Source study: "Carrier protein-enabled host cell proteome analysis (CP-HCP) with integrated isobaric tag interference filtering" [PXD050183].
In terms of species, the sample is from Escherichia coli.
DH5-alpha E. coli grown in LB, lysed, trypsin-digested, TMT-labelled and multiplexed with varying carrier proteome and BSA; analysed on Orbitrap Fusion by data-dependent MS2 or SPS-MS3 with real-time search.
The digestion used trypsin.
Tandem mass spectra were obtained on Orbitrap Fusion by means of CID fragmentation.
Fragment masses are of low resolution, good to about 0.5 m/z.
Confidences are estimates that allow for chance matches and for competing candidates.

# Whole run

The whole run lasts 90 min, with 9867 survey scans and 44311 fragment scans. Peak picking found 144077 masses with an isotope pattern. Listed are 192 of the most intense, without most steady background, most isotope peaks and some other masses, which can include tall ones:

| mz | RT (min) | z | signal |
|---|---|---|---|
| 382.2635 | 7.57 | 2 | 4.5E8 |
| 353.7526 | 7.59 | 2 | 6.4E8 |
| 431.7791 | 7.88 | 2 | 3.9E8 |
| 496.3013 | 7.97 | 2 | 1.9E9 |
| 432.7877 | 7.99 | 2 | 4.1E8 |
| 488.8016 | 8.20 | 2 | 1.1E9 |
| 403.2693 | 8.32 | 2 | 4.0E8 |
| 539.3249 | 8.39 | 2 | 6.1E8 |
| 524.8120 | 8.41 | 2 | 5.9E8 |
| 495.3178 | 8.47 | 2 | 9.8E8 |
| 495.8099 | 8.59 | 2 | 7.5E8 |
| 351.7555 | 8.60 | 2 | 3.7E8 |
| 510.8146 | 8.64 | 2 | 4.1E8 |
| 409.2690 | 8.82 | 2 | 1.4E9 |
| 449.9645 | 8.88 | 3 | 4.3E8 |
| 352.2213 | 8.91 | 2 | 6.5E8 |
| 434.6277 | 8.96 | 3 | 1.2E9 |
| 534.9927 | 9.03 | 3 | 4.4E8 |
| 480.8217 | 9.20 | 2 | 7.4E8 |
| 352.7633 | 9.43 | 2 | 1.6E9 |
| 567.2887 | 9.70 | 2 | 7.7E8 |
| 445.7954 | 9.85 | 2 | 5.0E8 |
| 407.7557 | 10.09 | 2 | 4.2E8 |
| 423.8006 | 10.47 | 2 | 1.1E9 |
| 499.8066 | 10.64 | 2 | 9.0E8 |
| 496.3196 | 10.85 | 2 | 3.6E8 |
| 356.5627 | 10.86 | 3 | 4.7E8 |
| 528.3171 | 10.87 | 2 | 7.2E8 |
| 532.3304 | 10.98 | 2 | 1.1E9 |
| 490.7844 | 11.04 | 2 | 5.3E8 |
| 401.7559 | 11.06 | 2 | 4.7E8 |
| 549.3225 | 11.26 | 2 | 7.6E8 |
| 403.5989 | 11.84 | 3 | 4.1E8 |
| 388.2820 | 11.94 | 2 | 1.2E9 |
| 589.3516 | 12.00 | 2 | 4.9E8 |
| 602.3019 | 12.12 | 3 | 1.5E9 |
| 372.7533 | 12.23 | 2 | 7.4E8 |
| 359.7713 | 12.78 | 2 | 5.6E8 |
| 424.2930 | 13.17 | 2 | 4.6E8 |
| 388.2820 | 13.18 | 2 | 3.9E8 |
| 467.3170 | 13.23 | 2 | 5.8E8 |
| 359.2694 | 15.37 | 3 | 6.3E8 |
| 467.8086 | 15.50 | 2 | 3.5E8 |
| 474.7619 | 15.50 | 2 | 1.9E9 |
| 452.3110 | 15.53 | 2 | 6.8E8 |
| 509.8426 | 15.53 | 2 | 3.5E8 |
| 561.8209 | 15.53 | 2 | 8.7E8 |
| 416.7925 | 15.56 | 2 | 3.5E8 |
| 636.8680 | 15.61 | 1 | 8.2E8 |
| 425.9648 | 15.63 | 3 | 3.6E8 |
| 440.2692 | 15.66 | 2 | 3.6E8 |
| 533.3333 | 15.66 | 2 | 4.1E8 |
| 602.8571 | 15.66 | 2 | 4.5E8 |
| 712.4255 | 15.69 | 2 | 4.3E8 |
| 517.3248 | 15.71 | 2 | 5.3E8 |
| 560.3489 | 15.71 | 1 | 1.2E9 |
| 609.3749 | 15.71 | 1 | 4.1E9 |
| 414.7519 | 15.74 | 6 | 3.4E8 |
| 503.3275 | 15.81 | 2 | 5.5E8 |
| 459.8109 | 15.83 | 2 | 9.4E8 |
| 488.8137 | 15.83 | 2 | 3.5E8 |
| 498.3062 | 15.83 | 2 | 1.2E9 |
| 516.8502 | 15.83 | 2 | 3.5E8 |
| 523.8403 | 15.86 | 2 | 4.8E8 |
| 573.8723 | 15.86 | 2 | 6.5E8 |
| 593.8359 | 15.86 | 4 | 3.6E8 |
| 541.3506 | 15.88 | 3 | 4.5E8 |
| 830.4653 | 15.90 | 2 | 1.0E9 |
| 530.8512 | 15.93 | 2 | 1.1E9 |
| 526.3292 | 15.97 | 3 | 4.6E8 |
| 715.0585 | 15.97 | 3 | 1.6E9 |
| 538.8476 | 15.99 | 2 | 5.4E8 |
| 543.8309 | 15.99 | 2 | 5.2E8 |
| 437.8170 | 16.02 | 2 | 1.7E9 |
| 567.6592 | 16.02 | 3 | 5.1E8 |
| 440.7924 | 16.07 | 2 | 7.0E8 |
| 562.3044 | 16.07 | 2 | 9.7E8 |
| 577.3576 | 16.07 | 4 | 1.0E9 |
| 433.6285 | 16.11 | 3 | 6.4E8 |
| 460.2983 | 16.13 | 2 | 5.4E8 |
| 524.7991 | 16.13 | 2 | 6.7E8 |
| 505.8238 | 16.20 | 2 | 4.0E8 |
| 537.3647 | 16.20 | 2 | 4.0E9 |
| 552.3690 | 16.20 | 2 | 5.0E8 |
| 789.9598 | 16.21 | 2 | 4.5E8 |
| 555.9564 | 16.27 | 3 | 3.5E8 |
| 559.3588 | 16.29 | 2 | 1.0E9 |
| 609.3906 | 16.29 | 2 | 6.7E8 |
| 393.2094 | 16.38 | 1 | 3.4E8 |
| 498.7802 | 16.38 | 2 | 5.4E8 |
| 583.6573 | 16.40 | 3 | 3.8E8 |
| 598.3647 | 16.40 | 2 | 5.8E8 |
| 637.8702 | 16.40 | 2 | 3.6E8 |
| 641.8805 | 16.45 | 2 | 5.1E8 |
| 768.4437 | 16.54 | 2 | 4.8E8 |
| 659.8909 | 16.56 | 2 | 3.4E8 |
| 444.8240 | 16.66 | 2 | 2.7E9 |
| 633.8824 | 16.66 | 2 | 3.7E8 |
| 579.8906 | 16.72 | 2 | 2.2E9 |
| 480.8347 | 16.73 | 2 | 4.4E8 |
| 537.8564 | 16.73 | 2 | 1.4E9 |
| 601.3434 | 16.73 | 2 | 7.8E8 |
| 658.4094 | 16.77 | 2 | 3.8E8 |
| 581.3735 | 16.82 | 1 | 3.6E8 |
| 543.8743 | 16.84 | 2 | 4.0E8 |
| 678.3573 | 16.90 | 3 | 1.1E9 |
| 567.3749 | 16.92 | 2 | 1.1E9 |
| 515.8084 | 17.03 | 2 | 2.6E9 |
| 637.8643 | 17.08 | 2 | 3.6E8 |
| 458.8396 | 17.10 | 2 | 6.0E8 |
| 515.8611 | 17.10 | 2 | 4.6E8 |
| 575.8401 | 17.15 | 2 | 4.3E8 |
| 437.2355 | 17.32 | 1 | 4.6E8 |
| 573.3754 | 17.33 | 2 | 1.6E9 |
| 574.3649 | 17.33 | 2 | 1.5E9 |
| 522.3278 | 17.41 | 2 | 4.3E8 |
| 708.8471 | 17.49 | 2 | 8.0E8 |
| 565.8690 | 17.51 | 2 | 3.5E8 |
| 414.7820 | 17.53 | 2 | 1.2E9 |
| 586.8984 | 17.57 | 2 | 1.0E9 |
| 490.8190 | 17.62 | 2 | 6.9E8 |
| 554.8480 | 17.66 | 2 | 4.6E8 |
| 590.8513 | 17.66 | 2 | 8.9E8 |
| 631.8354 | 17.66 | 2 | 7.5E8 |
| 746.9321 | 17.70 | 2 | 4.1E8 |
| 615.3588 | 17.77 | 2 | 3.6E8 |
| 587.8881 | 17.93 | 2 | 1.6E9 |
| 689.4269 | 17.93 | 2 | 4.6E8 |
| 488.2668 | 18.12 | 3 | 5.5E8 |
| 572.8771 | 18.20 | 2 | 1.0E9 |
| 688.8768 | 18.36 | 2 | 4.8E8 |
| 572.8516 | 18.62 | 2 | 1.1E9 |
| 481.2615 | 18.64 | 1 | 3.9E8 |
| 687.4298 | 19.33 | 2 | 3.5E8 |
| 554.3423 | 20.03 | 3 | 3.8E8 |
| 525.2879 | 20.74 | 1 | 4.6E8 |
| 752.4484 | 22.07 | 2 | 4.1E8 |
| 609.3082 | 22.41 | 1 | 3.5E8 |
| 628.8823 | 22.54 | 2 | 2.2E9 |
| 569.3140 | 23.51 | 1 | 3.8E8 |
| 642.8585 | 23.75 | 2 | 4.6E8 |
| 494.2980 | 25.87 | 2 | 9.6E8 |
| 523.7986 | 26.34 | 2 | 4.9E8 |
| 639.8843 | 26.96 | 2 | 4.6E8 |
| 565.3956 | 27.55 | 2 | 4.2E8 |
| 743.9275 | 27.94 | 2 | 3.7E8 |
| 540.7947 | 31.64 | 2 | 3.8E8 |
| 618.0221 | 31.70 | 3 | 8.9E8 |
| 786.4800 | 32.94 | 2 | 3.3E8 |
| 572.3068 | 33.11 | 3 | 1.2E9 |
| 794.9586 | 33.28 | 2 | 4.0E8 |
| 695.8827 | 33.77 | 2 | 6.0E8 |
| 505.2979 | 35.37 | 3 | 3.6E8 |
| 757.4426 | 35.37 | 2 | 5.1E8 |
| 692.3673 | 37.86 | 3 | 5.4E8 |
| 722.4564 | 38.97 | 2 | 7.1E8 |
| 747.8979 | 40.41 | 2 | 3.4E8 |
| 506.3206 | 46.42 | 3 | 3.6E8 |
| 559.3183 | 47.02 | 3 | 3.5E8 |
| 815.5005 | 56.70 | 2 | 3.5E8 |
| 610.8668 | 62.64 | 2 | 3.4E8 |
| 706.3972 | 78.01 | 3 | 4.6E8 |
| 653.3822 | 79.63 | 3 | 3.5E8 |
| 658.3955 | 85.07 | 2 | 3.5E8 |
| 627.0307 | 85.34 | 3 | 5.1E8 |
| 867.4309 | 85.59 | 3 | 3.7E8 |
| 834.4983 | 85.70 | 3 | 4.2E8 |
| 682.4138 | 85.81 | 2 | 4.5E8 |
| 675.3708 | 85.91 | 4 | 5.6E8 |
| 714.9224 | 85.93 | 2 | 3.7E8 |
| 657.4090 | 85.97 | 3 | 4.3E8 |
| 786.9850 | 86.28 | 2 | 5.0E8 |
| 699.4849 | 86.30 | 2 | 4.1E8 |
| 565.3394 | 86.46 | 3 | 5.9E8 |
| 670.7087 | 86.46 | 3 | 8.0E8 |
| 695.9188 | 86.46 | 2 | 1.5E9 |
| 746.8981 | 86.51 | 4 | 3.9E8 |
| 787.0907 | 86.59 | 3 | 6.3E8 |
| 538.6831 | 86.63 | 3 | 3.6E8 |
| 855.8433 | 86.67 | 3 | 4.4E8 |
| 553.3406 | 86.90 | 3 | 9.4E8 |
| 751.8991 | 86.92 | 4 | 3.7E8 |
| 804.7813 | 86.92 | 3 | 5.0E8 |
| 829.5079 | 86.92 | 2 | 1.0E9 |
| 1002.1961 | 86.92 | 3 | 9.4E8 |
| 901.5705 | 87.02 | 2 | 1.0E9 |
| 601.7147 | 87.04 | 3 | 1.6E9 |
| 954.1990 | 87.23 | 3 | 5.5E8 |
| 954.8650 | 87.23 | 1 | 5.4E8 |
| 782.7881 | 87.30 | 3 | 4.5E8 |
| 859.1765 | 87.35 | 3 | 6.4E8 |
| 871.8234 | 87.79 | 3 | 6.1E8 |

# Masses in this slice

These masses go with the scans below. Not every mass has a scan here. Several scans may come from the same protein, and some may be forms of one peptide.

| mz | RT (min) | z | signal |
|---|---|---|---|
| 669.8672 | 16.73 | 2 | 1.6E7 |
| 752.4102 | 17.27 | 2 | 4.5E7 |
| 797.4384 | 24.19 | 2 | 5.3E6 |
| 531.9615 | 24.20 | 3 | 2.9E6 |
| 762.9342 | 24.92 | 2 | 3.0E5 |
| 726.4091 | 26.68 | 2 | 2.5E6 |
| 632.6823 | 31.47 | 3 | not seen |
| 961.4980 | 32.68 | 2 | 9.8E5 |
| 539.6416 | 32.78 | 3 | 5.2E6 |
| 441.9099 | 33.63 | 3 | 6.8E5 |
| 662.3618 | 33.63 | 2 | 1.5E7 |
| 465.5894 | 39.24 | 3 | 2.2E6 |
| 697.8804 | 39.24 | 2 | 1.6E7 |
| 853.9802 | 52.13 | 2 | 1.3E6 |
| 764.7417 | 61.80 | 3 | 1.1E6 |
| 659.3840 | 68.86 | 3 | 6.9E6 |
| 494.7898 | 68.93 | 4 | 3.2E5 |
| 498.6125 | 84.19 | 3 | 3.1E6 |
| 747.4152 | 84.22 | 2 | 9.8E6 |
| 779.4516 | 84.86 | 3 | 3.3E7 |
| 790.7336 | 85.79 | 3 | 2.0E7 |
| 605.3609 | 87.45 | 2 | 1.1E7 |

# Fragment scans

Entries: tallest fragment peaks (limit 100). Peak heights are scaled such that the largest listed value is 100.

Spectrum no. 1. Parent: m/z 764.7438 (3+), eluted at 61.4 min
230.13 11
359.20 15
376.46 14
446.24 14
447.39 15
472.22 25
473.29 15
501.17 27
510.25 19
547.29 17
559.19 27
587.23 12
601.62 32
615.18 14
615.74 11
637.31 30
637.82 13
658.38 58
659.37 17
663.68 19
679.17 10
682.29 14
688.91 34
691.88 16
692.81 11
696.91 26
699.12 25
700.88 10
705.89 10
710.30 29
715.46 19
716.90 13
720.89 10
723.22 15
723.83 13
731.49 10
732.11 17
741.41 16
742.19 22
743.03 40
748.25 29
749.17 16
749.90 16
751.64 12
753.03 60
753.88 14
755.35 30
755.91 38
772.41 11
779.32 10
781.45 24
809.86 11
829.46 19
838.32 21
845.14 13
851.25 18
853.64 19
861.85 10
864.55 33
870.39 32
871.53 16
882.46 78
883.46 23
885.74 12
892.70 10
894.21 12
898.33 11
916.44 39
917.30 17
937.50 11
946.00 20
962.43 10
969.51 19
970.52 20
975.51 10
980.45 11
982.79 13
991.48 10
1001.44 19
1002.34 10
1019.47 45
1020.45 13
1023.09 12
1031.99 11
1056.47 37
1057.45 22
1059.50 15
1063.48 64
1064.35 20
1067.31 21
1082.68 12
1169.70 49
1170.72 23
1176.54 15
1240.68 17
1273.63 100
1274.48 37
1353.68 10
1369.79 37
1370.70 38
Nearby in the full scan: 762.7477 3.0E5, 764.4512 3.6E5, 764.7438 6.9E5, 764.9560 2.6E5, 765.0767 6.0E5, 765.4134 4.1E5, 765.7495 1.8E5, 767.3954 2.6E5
ID: (tmt)-VFAYATHPIFSGNAANNLR (0.99)
Source protein: Ribose-phosphate pyrophosphokinase (prs, P0A719)
Labelled peaks: y(5) 587.23 | y(6) 658.38 | y(7) 772.41 | y(8) 829.46 | y(9) 916.44 | y(10) 1063.48 | y(11) 1176.54 | y(12) 1273.63 | y(12) 2+ 637.31 | y(13) 2+ 705.89 | b(3) 547.29 | b(4) 710.30 | b(5) 781.45 | b(6) 882.46 | b(7) 1019.47 | b(7) 2+ 510.25 | b(10) 2+ 688.91 | b(14) 2+ 853.64 | b(16) 2+ 946.00 | b(18) 2+ 1059.50 | y(7)-NH3 755.35 | a(7) 991.48 | b(6)-H2O or y(16)-H2O 2+ 864.55 | y(6) isotope 659.37 | b(6) isotope 883.46 | y(9) isotope 917.30 | b(7) isotope 1020.45 | y(10) isotope 1064.35 | y(12) isotope 1274.48

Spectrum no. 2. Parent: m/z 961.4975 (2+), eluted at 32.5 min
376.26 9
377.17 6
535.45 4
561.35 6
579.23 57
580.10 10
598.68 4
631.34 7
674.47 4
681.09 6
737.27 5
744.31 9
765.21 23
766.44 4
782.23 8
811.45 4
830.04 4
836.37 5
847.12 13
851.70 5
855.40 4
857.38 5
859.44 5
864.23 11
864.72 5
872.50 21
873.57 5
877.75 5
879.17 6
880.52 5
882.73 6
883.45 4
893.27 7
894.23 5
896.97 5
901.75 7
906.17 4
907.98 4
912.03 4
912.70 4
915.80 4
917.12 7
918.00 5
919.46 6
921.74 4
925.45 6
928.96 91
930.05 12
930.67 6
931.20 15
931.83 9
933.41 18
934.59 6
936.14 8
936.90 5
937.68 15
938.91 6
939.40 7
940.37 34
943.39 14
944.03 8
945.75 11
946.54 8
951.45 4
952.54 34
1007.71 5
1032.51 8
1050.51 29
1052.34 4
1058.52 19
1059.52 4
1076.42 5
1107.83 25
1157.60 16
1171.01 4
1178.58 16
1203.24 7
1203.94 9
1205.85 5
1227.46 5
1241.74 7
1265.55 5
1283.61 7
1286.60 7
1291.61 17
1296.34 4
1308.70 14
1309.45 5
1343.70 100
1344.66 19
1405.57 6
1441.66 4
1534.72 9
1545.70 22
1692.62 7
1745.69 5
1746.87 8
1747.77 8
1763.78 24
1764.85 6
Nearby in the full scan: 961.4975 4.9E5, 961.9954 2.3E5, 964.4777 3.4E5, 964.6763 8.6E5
ID: (tmt)-FSDGEVSVQINENVR (0.99)
Source protein: Ribose-phosphate pyrophosphokinase (prs, P0A719)
Labelled peaks: y(5) 631.34 | y(6) 744.31 | y(7) 872.50 | y(9) 1058.52 | y(10) 1157.60 | y(11) 1286.60 | y(12) 1343.70 | y(14) 1545.70 | b(1) 377.17 | b(3) 579.23 | b(5) 765.21 | b(7) 951.45 | b(8) 1050.51 | b(9) 1178.58 | b(10) 1291.61 | b(11) 1405.57 | b(12) 1534.72 | y(7)-NH3 855.40 | y(13)-NH3 1441.66 | b(3)-H2O 561.35 | b(7)-H2O 933.41 | b(8)-H2O 1032.51 | a(5) 737.27 | a(6) 836.37 | precursor-H2O 2+ 952.54 | b(3) isotope 580.10 | y(7) isotope 873.57 | b(7)-H2O isotope 934.59 | y(9) isotope 1059.52 | y(12) isotope 1344.66

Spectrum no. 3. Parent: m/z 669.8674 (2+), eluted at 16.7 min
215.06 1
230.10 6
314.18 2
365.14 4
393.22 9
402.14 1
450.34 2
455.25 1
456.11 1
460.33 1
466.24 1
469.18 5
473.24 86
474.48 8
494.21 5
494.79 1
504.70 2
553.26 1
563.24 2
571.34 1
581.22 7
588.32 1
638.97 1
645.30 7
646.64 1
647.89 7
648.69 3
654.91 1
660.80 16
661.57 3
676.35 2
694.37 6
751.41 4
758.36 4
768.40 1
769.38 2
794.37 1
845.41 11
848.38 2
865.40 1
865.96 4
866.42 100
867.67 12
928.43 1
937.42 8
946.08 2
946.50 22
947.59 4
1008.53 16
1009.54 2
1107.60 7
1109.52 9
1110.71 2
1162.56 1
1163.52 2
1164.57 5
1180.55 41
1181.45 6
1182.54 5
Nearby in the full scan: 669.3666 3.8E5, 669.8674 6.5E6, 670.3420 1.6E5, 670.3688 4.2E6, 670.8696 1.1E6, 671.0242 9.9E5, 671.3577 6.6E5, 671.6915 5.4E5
ID: (tmt)-YTSLGDAAVGR (0.99)
Source protein: Ribose-phosphate pyrophosphokinase (prs, P0A719)
Labelled peaks: y(5) 473.24 | y(7) 645.30 | y(8) 758.36 | y(9) 845.41 | y(10) 946.50 | b(1) 393.22 | b(2) 494.21 | b(3) 581.22 | b(4) 694.37 | b(5) 751.41 | b(6) 866.42 | b(7) 937.42 | b(8) 1008.53 | b(9) 1107.60 | b(10) 1164.57 | b(3)-H2O 563.24 | a(1) 365.14 | precursor-H2O 2+ 660.80 | y(10) isotope 947.59 | b(8) isotope 1009.54

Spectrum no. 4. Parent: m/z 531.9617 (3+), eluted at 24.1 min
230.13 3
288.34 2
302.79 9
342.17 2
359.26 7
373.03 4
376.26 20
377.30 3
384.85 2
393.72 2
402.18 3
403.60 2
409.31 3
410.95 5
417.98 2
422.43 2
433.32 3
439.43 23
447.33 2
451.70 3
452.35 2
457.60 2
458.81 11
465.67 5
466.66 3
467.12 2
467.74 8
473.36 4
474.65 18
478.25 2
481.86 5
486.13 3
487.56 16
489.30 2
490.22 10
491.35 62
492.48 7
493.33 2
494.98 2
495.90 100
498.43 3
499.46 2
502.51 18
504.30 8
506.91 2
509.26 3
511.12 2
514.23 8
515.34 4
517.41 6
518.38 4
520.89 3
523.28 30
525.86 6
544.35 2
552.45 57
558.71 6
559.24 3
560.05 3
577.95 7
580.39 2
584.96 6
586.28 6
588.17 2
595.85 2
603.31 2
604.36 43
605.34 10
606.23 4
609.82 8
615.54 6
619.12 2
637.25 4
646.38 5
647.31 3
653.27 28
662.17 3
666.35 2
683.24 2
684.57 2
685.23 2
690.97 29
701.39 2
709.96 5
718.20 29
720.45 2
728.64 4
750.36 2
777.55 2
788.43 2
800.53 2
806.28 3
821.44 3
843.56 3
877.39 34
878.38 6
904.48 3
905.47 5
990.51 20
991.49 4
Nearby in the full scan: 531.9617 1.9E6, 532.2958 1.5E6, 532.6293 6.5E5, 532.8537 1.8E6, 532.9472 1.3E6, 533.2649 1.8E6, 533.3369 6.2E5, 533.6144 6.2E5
ID: (tmt)-NDTDMAIIDK(tmt) (0.99)
Source protein: Ribose-phosphate pyrophosphokinase (prs, P0A719)
Labelled peaks: y(1) 376.26 | y(2) 491.35 | y(3) 604.36 | y(3) 2+ 302.79 | b(5) 806.28 | b(6) 877.39 | b(6) 2+ 439.43 | b(7) 990.51 | b(7) 2+ 495.90 | b(8) 2+ 552.45 | y(1) isotope 377.30 | y(2) isotope 492.48 | y(3) isotope 605.34 | b(6) isotope 878.38 | b(7) isotope 991.49

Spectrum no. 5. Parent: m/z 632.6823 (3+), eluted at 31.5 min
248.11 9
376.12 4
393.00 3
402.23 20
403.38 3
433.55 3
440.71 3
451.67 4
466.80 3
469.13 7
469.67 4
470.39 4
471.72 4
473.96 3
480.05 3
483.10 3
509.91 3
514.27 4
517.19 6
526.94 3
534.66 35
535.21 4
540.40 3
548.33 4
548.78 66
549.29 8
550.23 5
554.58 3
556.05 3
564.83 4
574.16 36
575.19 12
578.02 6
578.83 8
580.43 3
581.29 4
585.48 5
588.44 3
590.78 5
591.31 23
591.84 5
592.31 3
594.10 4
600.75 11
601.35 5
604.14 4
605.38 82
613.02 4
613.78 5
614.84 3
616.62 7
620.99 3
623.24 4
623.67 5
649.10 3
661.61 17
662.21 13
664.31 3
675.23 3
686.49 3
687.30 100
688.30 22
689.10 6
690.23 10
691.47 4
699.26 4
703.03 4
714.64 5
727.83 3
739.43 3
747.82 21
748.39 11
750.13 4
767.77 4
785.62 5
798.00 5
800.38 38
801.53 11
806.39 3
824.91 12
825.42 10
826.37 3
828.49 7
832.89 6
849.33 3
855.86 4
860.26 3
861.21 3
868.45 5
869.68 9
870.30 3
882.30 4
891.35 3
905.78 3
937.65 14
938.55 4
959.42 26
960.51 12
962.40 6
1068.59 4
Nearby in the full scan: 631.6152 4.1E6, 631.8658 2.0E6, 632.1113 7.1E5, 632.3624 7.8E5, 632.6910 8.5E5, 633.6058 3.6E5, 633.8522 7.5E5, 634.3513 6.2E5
ID: (tmt)-ANVSQVMHIIGDVAGR (0.99)
Source protein: Ribose-phosphate pyrophosphokinase (prs, P0A719)
Labelled peaks: y(4) 402.23 | y(5) 517.19 | y(6) 574.16 | y(7) 687.30 | y(8) 800.38 | y(10) 2+ 534.66 | b(3) 514.27 | b(4) 601.35 | b(6) 828.49 | b(7) 959.42 | b(8) 2+ 548.78 | b(9) 2+ 605.38 | b(10) 2+ 661.61 | b(11) 2+ 690.23 | b(12) 2+ 747.82 | y(4) isotope 403.38 | y(6) isotope 575.19 | y(7) isotope 688.30 | y(8) isotope 801.53 | b(7) isotope 960.51

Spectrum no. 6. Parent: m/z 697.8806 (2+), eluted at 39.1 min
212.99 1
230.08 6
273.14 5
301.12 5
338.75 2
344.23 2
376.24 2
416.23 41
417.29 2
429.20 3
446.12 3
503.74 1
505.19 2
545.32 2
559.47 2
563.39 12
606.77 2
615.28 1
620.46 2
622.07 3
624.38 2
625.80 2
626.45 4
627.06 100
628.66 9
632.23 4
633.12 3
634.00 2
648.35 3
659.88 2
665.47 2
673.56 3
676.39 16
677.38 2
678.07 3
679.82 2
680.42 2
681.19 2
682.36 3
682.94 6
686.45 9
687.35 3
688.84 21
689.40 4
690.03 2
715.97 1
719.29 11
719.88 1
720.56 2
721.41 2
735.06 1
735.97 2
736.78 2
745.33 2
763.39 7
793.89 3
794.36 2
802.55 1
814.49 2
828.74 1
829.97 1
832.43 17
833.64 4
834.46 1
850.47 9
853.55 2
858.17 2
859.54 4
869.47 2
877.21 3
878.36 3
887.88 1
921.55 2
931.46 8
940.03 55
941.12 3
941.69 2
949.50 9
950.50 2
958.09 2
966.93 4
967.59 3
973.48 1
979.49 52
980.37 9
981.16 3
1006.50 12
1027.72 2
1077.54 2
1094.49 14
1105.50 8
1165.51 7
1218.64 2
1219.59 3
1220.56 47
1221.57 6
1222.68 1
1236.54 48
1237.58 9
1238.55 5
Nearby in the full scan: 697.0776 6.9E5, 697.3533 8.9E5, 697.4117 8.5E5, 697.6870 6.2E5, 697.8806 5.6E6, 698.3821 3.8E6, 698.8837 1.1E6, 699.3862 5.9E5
ID: (tmt)-ADFLSSVGVDR (0.99)
Source protein: Ribose-phosphate pyrophosphokinase (prs, P0A719)
Labelled peaks: y(4) 446.12 | y(6) 632.23 | y(7) 719.29 | y(8) 832.43 | y(9) 979.49 | y(10) 1094.49 | b(1) 301.12 | b(2) 416.23 | b(3) 563.39 | b(4) 676.39 | b(5) 763.39 | b(6) 850.47 | b(7) 949.50 | b(8) 1006.50 | b(9) 1105.50 | b(10) 1220.56 | y(4)-NH3 429.20 | b(7)-H2O 931.46 | a(4) 648.35 | a(7) 921.55 | precursor-H2O 2+ 688.84 | b(2) isotope 417.29 | b(4) isotope 677.38 | b(7) isotope 950.50 | y(9) isotope 980.37 | b(10) isotope 1221.57

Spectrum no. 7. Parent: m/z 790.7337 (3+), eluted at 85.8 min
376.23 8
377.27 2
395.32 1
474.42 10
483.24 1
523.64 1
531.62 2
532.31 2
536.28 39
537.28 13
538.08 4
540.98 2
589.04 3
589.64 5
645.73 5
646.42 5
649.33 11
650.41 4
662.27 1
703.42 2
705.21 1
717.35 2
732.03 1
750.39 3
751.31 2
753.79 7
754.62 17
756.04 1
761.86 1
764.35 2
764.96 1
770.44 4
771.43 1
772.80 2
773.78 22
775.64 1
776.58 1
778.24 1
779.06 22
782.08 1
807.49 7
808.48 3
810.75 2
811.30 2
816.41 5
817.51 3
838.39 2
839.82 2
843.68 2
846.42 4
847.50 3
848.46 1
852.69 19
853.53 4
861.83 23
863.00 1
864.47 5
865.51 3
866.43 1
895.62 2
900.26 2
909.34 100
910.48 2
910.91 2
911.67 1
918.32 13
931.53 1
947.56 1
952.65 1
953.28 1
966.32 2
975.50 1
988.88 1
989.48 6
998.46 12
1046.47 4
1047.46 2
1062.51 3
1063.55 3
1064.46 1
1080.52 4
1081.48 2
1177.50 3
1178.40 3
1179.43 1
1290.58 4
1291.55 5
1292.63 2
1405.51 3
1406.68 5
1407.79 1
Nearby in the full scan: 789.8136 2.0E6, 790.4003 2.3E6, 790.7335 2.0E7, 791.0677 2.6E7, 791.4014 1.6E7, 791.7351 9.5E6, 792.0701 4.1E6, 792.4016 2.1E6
ID: (tmt)-DC(cam)VLVDDMIDTGGTLC(cam)K(tmt) (0.99)
Source protein: Ribose-phosphate pyrophosphokinase (prs, P0A719)
Labelled peaks: y(1) 376.23 | y(2) 536.28 | y(3) 649.33 | y(4) 750.39 | y(5) 807.49 | y(6) 864.47 | y(8) 1080.52 | y(8) 2+ 540.98 | b(4) 717.35 | b(5) 816.41 | b(7) 1046.47 | b(8) 1177.50 | b(9) 1290.58 | b(9) 2+ 645.73 | b(10) 1405.51 | b(11) 2+ 753.79 | b(14) 2+ 861.83 | b(15) 2+ 918.32 | y(6)-H2O 846.42 | y(7)-H2O 2+ 474.42 | y(8)-H2O 1062.51 | b(14)-H2O 2+ 852.69 | b(15)-H2O 2+ 909.34 | b(12)-H2O 2+ or b(12)-NH3 2+ 773.78 | y(1) isotope 377.27 | y(2) isotope 537.28 | y(3) isotope 650.41 | y(4) isotope 751.31 | y(5) isotope 808.48 | b(5) isotope 817.51 | y(6) isotope 865.51 | b(7) isotope 1047.46 | y(8) isotope 1081.48 | b(8) isotope 1178.40

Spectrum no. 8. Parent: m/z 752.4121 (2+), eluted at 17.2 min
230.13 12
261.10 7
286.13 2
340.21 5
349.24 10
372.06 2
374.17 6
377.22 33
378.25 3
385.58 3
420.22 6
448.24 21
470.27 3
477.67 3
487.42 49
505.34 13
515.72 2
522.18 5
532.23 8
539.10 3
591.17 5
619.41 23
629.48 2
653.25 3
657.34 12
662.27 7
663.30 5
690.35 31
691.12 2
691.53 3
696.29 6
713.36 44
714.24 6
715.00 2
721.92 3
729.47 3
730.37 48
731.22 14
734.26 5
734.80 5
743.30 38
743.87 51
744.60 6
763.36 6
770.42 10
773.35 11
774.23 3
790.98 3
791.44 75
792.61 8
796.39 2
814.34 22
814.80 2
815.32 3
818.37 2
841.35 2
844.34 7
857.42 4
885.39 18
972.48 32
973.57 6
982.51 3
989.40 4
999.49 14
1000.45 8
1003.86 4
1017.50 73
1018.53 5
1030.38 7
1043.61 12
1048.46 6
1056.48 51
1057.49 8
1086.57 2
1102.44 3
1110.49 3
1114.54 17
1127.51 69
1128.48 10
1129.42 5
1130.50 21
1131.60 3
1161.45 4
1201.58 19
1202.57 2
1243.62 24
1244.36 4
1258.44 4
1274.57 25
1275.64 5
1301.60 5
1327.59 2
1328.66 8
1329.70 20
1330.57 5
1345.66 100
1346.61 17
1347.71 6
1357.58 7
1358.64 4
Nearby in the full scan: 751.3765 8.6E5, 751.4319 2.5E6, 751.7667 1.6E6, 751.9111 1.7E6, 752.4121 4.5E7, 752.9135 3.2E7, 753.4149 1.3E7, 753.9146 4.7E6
ID: (tmt)-FAGNATPELAQR (0.99)
Source protein: Ribose-phosphate pyrophosphokinase (prs, P0A719)
Labelled peaks: y(3) 374.17 | y(4) 487.42 | y(6) 713.36 | y(7) 814.34 | y(8) 885.39 | y(9) 999.49 | y(10) 1056.48 | y(11) 1127.51 | b(1) 377.22 | b(2) 448.24 | b(3) 505.34 | b(4) 619.41 | b(5) 690.35 | b(6) 791.44 | b(8) 1017.50 | b(9) 1130.50 | b(10) 1201.58 | b(11) 1329.70 | y(2)-NH3 286.13 | y(4)-NH3 470.27 | y(6)-NH3 696.29 | y(7)-H2O 796.39 | y(9)-NH3 982.51 | y(11)-NH3 1110.49 | b(6)-H2O 773.35 | a(1) 349.24 | a(2) 420.22 | a(5) 662.27 | a(6) 763.36 | precursor-H2O 2+ 743.30 | b(1) isotope 378.25 | y(6) isotope 714.24 | b(6)-H2O isotope 774.23 | b(6) isotope 792.61 | b(8) isotope 1018.53 | y(10) isotope 1057.49 | y(11) isotope 1128.48 | b(9) isotope 1131.60 | b(10) isotope 1202.57 | b(11) isotope 1330.57

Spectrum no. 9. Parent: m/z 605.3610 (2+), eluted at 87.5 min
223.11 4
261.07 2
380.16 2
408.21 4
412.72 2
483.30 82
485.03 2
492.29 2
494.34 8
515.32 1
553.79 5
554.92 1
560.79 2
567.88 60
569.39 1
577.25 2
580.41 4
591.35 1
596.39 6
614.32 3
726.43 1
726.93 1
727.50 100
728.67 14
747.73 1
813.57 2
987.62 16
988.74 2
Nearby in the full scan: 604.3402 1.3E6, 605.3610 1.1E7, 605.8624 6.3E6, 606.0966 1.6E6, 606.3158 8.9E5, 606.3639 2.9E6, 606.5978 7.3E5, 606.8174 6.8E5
ID: (tmt)-ITAVIPYFG (0.99)
Source protein: Ribose-phosphate pyrophosphokinase (prs, P0A719)
Labelled peaks: y(2) 223.11 | y(4) 483.30 | b(3) 515.32 | b(4) 614.32 | b(5) 727.50 | b(7) 987.62 | b(5) isotope 728.67 | b(7) isotope 988.74

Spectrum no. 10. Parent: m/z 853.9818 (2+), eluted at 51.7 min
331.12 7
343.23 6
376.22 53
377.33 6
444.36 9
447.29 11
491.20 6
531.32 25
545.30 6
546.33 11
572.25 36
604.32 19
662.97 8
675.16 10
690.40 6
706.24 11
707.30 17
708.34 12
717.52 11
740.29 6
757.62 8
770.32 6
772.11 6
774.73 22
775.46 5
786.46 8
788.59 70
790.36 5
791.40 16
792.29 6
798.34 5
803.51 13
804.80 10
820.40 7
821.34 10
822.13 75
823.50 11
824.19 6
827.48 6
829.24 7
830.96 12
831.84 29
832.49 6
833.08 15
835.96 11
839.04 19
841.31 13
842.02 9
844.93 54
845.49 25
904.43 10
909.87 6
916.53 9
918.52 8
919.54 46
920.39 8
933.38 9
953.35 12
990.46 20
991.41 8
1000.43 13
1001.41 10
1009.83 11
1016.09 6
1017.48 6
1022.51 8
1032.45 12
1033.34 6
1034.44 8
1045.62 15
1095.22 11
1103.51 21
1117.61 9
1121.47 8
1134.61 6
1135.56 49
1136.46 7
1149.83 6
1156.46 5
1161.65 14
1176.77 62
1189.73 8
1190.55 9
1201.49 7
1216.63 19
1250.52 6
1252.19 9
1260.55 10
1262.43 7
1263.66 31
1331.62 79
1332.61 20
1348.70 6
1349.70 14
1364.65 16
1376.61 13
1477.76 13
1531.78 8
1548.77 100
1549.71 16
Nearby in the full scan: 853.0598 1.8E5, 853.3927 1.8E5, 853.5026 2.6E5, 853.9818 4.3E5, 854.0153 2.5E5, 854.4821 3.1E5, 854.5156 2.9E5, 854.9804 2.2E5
Relative to scan 4, this peptide measures about 113.09 Da heavier. The peaks in common include that scan's y(1), y(2) and y(3). Shifted by that mass: that scan's b(6) to 990.46 (b(7) here), b(7) to 1103.51 (b(8) here).
ID: (tmt)-LNDTDMAIIDK(tmt) (0.99)
Source protein: Ribose-phosphate pyrophosphokinase (prs, P0A719)
Labelled peaks: y(1) 376.22 | y(2) 491.20 | y(3) 604.32 | y(4) 717.52 | y(5) 788.59 | y(6) 919.54 | y(7) 1034.44 | y(8) 1135.56 | y(9) 1250.52 | y(10) 1364.65 | b(1) 343.23 | b(3) 572.25 | b(7) 990.46 | b(8) 1103.51 | b(9) 1216.63 | b(10) 1331.62 | y(7)-NH3 1017.48 | y(8)-H2O 1117.61 | b(5)-H2O 770.32 | precursor-H2O 2+ 844.93 | y(1) isotope 377.33 | y(6) isotope 920.39 | b(7) isotope 991.41 | y(8) isotope 1136.46 | b(10) isotope 1332.61

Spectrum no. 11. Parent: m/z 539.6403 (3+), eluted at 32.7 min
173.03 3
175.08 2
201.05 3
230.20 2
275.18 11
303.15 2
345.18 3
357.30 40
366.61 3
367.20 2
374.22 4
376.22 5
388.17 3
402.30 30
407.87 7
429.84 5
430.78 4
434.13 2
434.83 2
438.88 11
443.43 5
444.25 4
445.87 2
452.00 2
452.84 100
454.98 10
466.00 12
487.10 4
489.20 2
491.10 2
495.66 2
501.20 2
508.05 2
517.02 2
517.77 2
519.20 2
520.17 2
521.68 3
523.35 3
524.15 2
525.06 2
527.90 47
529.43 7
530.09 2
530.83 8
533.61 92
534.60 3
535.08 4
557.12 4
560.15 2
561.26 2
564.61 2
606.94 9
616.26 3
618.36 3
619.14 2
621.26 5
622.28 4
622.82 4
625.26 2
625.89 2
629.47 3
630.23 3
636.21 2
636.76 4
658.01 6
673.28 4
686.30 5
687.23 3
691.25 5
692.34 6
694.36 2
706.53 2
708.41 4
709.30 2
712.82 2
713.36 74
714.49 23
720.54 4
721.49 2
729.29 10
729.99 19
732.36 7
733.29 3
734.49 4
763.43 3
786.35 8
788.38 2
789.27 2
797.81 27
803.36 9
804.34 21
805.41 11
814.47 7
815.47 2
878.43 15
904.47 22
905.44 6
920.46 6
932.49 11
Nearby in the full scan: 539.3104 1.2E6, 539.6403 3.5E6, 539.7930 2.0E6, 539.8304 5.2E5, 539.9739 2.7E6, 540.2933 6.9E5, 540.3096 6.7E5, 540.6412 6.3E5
Against scan 8, this peptide measures about 113.09 Da heavier. Recurring here: scan 8's y(3), y(6) and y(7). Moved by the same mass: scan 8's b(3) to 618.36 (b(4) here), b(4) to 732.36 (b(5) here), b(5) to 803.36 (b(6) here), b(6) to 904.47 (b(7) here).
ID: (tmt)-LFAGNATPELAQR (0.99)
Source protein: Ribose-phosphate pyrophosphokinase (prs, P0A719)
Labelled peaks: y(1) 175.08 | y(2) 303.15 | y(3) 374.22 | y(5) 616.26 | y(6) 713.36 | y(6) 2+ 357.30 | y(7) 814.47 | b(4) 618.36 | b(5) 732.36 | b(6) 803.36 | b(6) 2+ 402.30 | b(7) 904.47 | b(7) 2+ 452.84 | b(6)-NH3 786.35 | precursor-H2O 3+ 533.61 | y(6) isotope 714.49 | b(5) isotope 733.29 | y(7) isotope 815.47 | b(7) isotope 905.44

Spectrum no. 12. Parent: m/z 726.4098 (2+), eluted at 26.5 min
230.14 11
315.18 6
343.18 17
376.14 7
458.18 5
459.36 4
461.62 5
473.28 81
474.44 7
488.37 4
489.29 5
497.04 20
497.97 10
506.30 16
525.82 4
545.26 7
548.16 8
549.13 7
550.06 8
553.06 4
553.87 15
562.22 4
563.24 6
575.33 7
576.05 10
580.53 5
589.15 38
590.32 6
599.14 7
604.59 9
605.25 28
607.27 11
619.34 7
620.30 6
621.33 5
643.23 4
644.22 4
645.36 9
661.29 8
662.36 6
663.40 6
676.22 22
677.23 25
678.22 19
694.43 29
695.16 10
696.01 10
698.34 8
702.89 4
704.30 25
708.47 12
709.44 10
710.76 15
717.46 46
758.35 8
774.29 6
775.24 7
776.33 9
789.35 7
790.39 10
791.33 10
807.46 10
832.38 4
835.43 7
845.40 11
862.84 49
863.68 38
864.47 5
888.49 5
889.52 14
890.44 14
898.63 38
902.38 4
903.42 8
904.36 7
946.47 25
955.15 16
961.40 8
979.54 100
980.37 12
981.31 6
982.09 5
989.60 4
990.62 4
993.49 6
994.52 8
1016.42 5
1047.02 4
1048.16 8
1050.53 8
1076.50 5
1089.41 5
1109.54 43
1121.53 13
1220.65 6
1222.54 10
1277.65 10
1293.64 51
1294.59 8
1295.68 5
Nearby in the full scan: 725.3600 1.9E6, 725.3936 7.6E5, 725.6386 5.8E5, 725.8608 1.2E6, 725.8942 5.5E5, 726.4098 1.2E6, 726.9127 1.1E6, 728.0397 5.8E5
Relative to scan 3, this peptide measures about 113.08 Da heavier. Shared peaks include that scan's y(5), y(7), y(8), y(9) and y(10). Moved by the same mass: scan 3's b(1) to 506.30 (b(2) here), b(2) to 607.27 (b(3) here), b(3) to 694.43 (b(4) here), b(4) to 807.46 (b(5) here), b(5) to 864.47 (b(6) here).
ID: (tmt)-LYTSLGDAAVGR (0.99)
Source protein: Ribose-phosphate pyrophosphokinase (prs, P0A719)
Labelled peaks: y(5) 473.28 | y(7) 645.36 | y(8) 758.35 | y(9) 845.40 | y(10) 946.47 | y(11) 1109.54 | b(1) 343.18 | b(2) 506.30 | b(3) 607.27 | b(4) 694.43 | b(5) 807.46 | b(6) 864.47 | b(7) 979.54 | b(8) 1050.53 | b(9) 1121.53 | b(10) 1220.65 | b(11) 1277.65 | b(2)-H2O 488.37 | a(1) 315.18 | precursor-H2O 2+ 717.46 | y(5) isotope 474.44 | b(7) isotope 980.37

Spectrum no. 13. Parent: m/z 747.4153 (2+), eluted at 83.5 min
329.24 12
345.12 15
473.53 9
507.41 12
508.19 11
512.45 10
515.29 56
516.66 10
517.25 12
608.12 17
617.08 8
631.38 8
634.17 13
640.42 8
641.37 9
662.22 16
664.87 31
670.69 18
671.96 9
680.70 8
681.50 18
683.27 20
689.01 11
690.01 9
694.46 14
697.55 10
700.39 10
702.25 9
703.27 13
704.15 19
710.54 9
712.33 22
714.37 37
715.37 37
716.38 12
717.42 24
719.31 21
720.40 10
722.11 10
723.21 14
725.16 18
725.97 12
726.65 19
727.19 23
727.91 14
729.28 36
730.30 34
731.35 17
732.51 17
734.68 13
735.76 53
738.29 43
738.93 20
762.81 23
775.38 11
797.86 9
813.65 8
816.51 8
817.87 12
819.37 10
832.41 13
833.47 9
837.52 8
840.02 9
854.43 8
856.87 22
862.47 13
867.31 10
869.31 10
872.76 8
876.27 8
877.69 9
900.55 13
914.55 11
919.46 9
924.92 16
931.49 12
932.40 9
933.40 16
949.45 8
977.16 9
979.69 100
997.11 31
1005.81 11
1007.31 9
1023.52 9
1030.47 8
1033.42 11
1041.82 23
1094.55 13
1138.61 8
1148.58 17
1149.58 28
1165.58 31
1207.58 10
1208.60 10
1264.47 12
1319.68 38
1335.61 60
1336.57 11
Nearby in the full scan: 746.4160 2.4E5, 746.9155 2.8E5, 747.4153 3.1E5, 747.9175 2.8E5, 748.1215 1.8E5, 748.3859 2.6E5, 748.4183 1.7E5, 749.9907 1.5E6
Compared with scan 6, the neutral mass is about 99.07 Da heavier. Shared peaks include that scan's y(7), y(8), y(9) and y(10). Moved by the same mass: that scan's b(2) to 515.29 (b(3) here), b(3) to 662.22 (b(4) here), b(4) to 775.38 (b(5) here), b(5) to 862.47 (b(6) here), b(6) to 949.45 (b(7) here).
ID: (tmt)-VADFLSSVGVDR (0.99)
Source protein: Ribose-phosphate pyrophosphokinase (prs, P0A719)
Labelled peaks: y(7) 719.31 | y(8) 832.41 | y(9) 979.69 | y(10) 1094.55 | y(11) 1165.58 | b(1) 329.24 | b(3) 515.29 | b(4) 662.22 | b(5) 775.38 | b(6) 862.47 | b(7) 949.45 | b(11) 1319.68 | y(11)-NH3 1148.58 | b(7)-H2O 931.49 | b(8)-H2O 1030.47 | precursor-H2O 2+ 738.29 | y(7) isotope 720.40 | y(8) isotope 833.47 | b(7)-H2O isotope 932.40

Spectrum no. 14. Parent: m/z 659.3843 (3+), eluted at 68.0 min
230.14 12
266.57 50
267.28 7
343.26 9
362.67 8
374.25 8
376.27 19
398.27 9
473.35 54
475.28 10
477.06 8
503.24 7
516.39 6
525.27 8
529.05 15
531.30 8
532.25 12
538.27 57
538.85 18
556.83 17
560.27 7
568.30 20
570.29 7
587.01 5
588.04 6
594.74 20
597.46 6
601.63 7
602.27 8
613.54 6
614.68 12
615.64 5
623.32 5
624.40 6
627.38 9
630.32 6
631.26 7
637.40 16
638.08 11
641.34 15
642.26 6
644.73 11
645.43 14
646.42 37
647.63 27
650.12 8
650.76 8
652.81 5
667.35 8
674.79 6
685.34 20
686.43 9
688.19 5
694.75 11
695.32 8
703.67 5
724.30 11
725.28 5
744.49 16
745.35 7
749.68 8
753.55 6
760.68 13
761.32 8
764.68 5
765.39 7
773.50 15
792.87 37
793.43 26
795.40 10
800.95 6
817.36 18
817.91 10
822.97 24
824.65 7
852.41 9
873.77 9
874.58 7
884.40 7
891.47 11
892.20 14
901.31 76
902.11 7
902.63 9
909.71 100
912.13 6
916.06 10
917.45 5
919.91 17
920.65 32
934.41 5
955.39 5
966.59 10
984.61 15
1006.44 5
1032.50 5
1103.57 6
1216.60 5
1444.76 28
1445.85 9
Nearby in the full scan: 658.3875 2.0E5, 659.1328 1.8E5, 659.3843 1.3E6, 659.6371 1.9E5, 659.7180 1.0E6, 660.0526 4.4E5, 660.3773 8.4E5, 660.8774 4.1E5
ID: (tmt)-LLNDTDMAIIDK(tmt)R (0.99)
Source protein: Ribose-phosphate pyrophosphokinase (prs, P0A719)
Labelled peaks: y(2) 532.25 | y(2) 2+ 266.57 | y(5) 873.77 | y(7) 2+ 538.27 | y(9) 2+ 646.42 | y(11) 2+ 761.32 | y(12) 2+ 817.36 | b(1) 343.26 | b(3) 570.29 | b(4) 685.34 | b(7) 1032.50 | b(8) 1103.57 | b(9) 1216.60 | b(11) 1444.76 | y(3)-NH3 630.32 | y(9)-H2O 2+ 637.40 | b(4)-H2O 667.35 | b(6) or b(12) 2+ 901.31 | b(4) isotope 686.43 | b(11) isotope 1445.85

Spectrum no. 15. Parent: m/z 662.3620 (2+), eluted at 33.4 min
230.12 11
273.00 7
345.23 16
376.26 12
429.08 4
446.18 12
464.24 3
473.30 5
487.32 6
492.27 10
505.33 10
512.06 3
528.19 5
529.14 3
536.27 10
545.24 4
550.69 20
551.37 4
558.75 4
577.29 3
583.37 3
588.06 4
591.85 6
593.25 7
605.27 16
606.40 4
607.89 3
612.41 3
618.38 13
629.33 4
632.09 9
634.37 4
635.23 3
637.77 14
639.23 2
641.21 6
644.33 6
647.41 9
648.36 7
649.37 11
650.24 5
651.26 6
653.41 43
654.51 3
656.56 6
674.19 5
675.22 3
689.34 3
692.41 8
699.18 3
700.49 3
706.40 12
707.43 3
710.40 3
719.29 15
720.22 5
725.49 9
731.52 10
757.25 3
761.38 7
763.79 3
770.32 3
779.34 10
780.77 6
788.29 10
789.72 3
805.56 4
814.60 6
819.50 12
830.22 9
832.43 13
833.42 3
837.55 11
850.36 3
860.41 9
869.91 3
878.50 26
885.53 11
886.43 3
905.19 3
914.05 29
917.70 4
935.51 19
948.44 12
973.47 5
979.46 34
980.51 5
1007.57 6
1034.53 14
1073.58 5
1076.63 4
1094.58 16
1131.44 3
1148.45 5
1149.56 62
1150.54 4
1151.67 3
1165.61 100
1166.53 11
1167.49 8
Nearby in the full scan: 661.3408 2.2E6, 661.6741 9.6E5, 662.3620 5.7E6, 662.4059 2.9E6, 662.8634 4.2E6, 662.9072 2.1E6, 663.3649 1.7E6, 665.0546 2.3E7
Relative to scan 6, this peptide measures about 71.04 Da lighter. Shared peaks include scan 6's y(4), y(7), y(8) and y(9). Moved by the same mass: scan 6's b(2) to 345.23 (b(1) here), b(3) to 492.27 (b(2) here), b(4) to 605.27 (b(3) here), b(5) to 692.41 (b(4) here), b(6) to 779.34 (b(5) here).
ID: (tmt)-DFLSSVGVDR (0.99)
Source protein: Ribose-phosphate pyrophosphokinase (prs, P0A719)
Labelled peaks: y(4) 446.18 | y(5) 545.24 | y(7) 719.29 | y(8) 832.43 | y(9) 979.46 | b(1) 345.23 | b(2) 492.27 | b(3) 605.27 | b(4) 692.41 | b(5) 779.34 | b(6) 878.50 | b(7) 935.51 | b(8) 1034.53 | b(9) 1149.56 | b(5)-H2O 761.38 | b(6)-H2O 860.41 | a(2) 464.24 | a(3) 577.29 | precursor-H2O 2+ 653.41 | b(3) isotope 606.40 | y(7) isotope 720.22 | y(8) isotope 833.42 | y(9) isotope 980.51 | b(9) isotope 1150.54

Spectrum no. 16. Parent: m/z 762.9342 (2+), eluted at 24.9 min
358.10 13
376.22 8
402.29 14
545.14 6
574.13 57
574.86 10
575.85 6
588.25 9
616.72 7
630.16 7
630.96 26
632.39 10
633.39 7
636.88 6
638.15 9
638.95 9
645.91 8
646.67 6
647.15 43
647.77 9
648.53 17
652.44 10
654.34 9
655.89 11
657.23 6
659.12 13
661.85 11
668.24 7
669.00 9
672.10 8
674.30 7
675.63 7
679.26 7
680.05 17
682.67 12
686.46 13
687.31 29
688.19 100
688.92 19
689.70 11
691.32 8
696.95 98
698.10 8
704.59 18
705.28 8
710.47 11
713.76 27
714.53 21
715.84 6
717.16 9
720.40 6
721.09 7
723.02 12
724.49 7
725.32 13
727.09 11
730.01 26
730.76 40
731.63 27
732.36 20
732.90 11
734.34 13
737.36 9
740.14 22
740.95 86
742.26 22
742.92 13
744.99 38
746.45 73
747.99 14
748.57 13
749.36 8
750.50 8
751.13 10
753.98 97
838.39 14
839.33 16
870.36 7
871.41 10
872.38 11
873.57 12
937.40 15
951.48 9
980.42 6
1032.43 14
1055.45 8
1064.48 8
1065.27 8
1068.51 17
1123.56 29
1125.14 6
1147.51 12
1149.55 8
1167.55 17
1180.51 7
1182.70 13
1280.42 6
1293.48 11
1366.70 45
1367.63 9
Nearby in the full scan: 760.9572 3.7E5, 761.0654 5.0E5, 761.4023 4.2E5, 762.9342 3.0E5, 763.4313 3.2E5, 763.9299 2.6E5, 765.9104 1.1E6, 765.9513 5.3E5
Relative to scan 5, this peptide measures about 371.17 Da lighter. The peaks in common include scan 5's y(4), y(6) and y(7). Moved by the same mass: scan 5's b(7) to 588.25 (b(3) here).
ID: (tmt)-QVMHIIGDVAGR (0.99)
Source protein: Ribose-phosphate pyrophosphokinase (prs, P0A719)
Labelled peaks: y(4) 402.29 | y(6) 574.13 | y(7) 687.31 | y(9) 937.40 | y(10) 1068.51 | y(11) 1167.55 | b(1) 358.10 | b(3) 588.25 | b(4) 725.32 | b(5) 838.39 | b(6) 951.48 | b(8) 1123.56 | y(11)-H2O 1149.55 | precursor-H2O 2+ 753.98

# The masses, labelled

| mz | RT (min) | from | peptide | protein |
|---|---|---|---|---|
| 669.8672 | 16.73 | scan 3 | (tmt)-YTSLGDAAVGR | prs |
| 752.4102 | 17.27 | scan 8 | (tmt)-FAGNATPELAQR | prs |
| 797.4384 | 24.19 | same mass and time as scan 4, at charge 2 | (tmt)-NDTDMAIIDK(tmt) | prs |
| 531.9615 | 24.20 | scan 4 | (tmt)-NDTDMAIIDK(tmt) | prs |
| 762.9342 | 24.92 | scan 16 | (tmt)-QVMHIIGDVAGR | prs |
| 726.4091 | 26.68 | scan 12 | (tmt)-LYTSLGDAAVGR | prs |
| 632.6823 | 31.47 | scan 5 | (tmt)-ANVSQVMHIIGDVAGR | prs |
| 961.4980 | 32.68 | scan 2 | (tmt)-FSDGEVSVQINENVR | prs |
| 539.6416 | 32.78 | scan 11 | (tmt)-LFAGNATPELAQR | prs |
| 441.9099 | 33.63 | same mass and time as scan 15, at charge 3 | (tmt)-DFLSSVGVDR | prs |
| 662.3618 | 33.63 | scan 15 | (tmt)-DFLSSVGVDR | prs |
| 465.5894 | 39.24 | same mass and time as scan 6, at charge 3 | (tmt)-ADFLSSVGVDR | prs |
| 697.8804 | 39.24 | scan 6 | (tmt)-ADFLSSVGVDR | prs |
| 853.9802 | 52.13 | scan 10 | (tmt)-LNDTDMAIIDK(tmt) | prs |
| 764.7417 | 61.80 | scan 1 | (tmt)-VFAYATHPIFSGNAANNLR | prs |
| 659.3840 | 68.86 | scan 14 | (tmt)-LLNDTDMAIIDK(tmt)R | prs |
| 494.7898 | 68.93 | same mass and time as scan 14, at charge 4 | (tmt)-LLNDTDMAIIDK(tmt)R | prs |
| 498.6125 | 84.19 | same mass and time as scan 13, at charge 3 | (tmt)-VADFLSSVGVDR | prs |
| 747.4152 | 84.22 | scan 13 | (tmt)-VADFLSSVGVDR | prs |
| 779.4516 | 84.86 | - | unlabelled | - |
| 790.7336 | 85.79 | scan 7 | (tmt)-DC(cam)VLVDDMIDTGGTLC(cam)K(tmt) | prs |
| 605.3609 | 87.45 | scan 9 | (tmt)-ITAVIPYFG | prs |

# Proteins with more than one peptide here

- Scans 1, 2, 3, 4, 5, 6, 7, 8, 9, 10, 11, 12, 13, 14, 15 and 16: 16 peptides of Ribose-phosphate pyrophosphokinase (prs, P0A719). These scans cover residues 6-18, 23-49, 85-93, 113-124, 183-195, 199-231 and 244-262 of its 315 residues.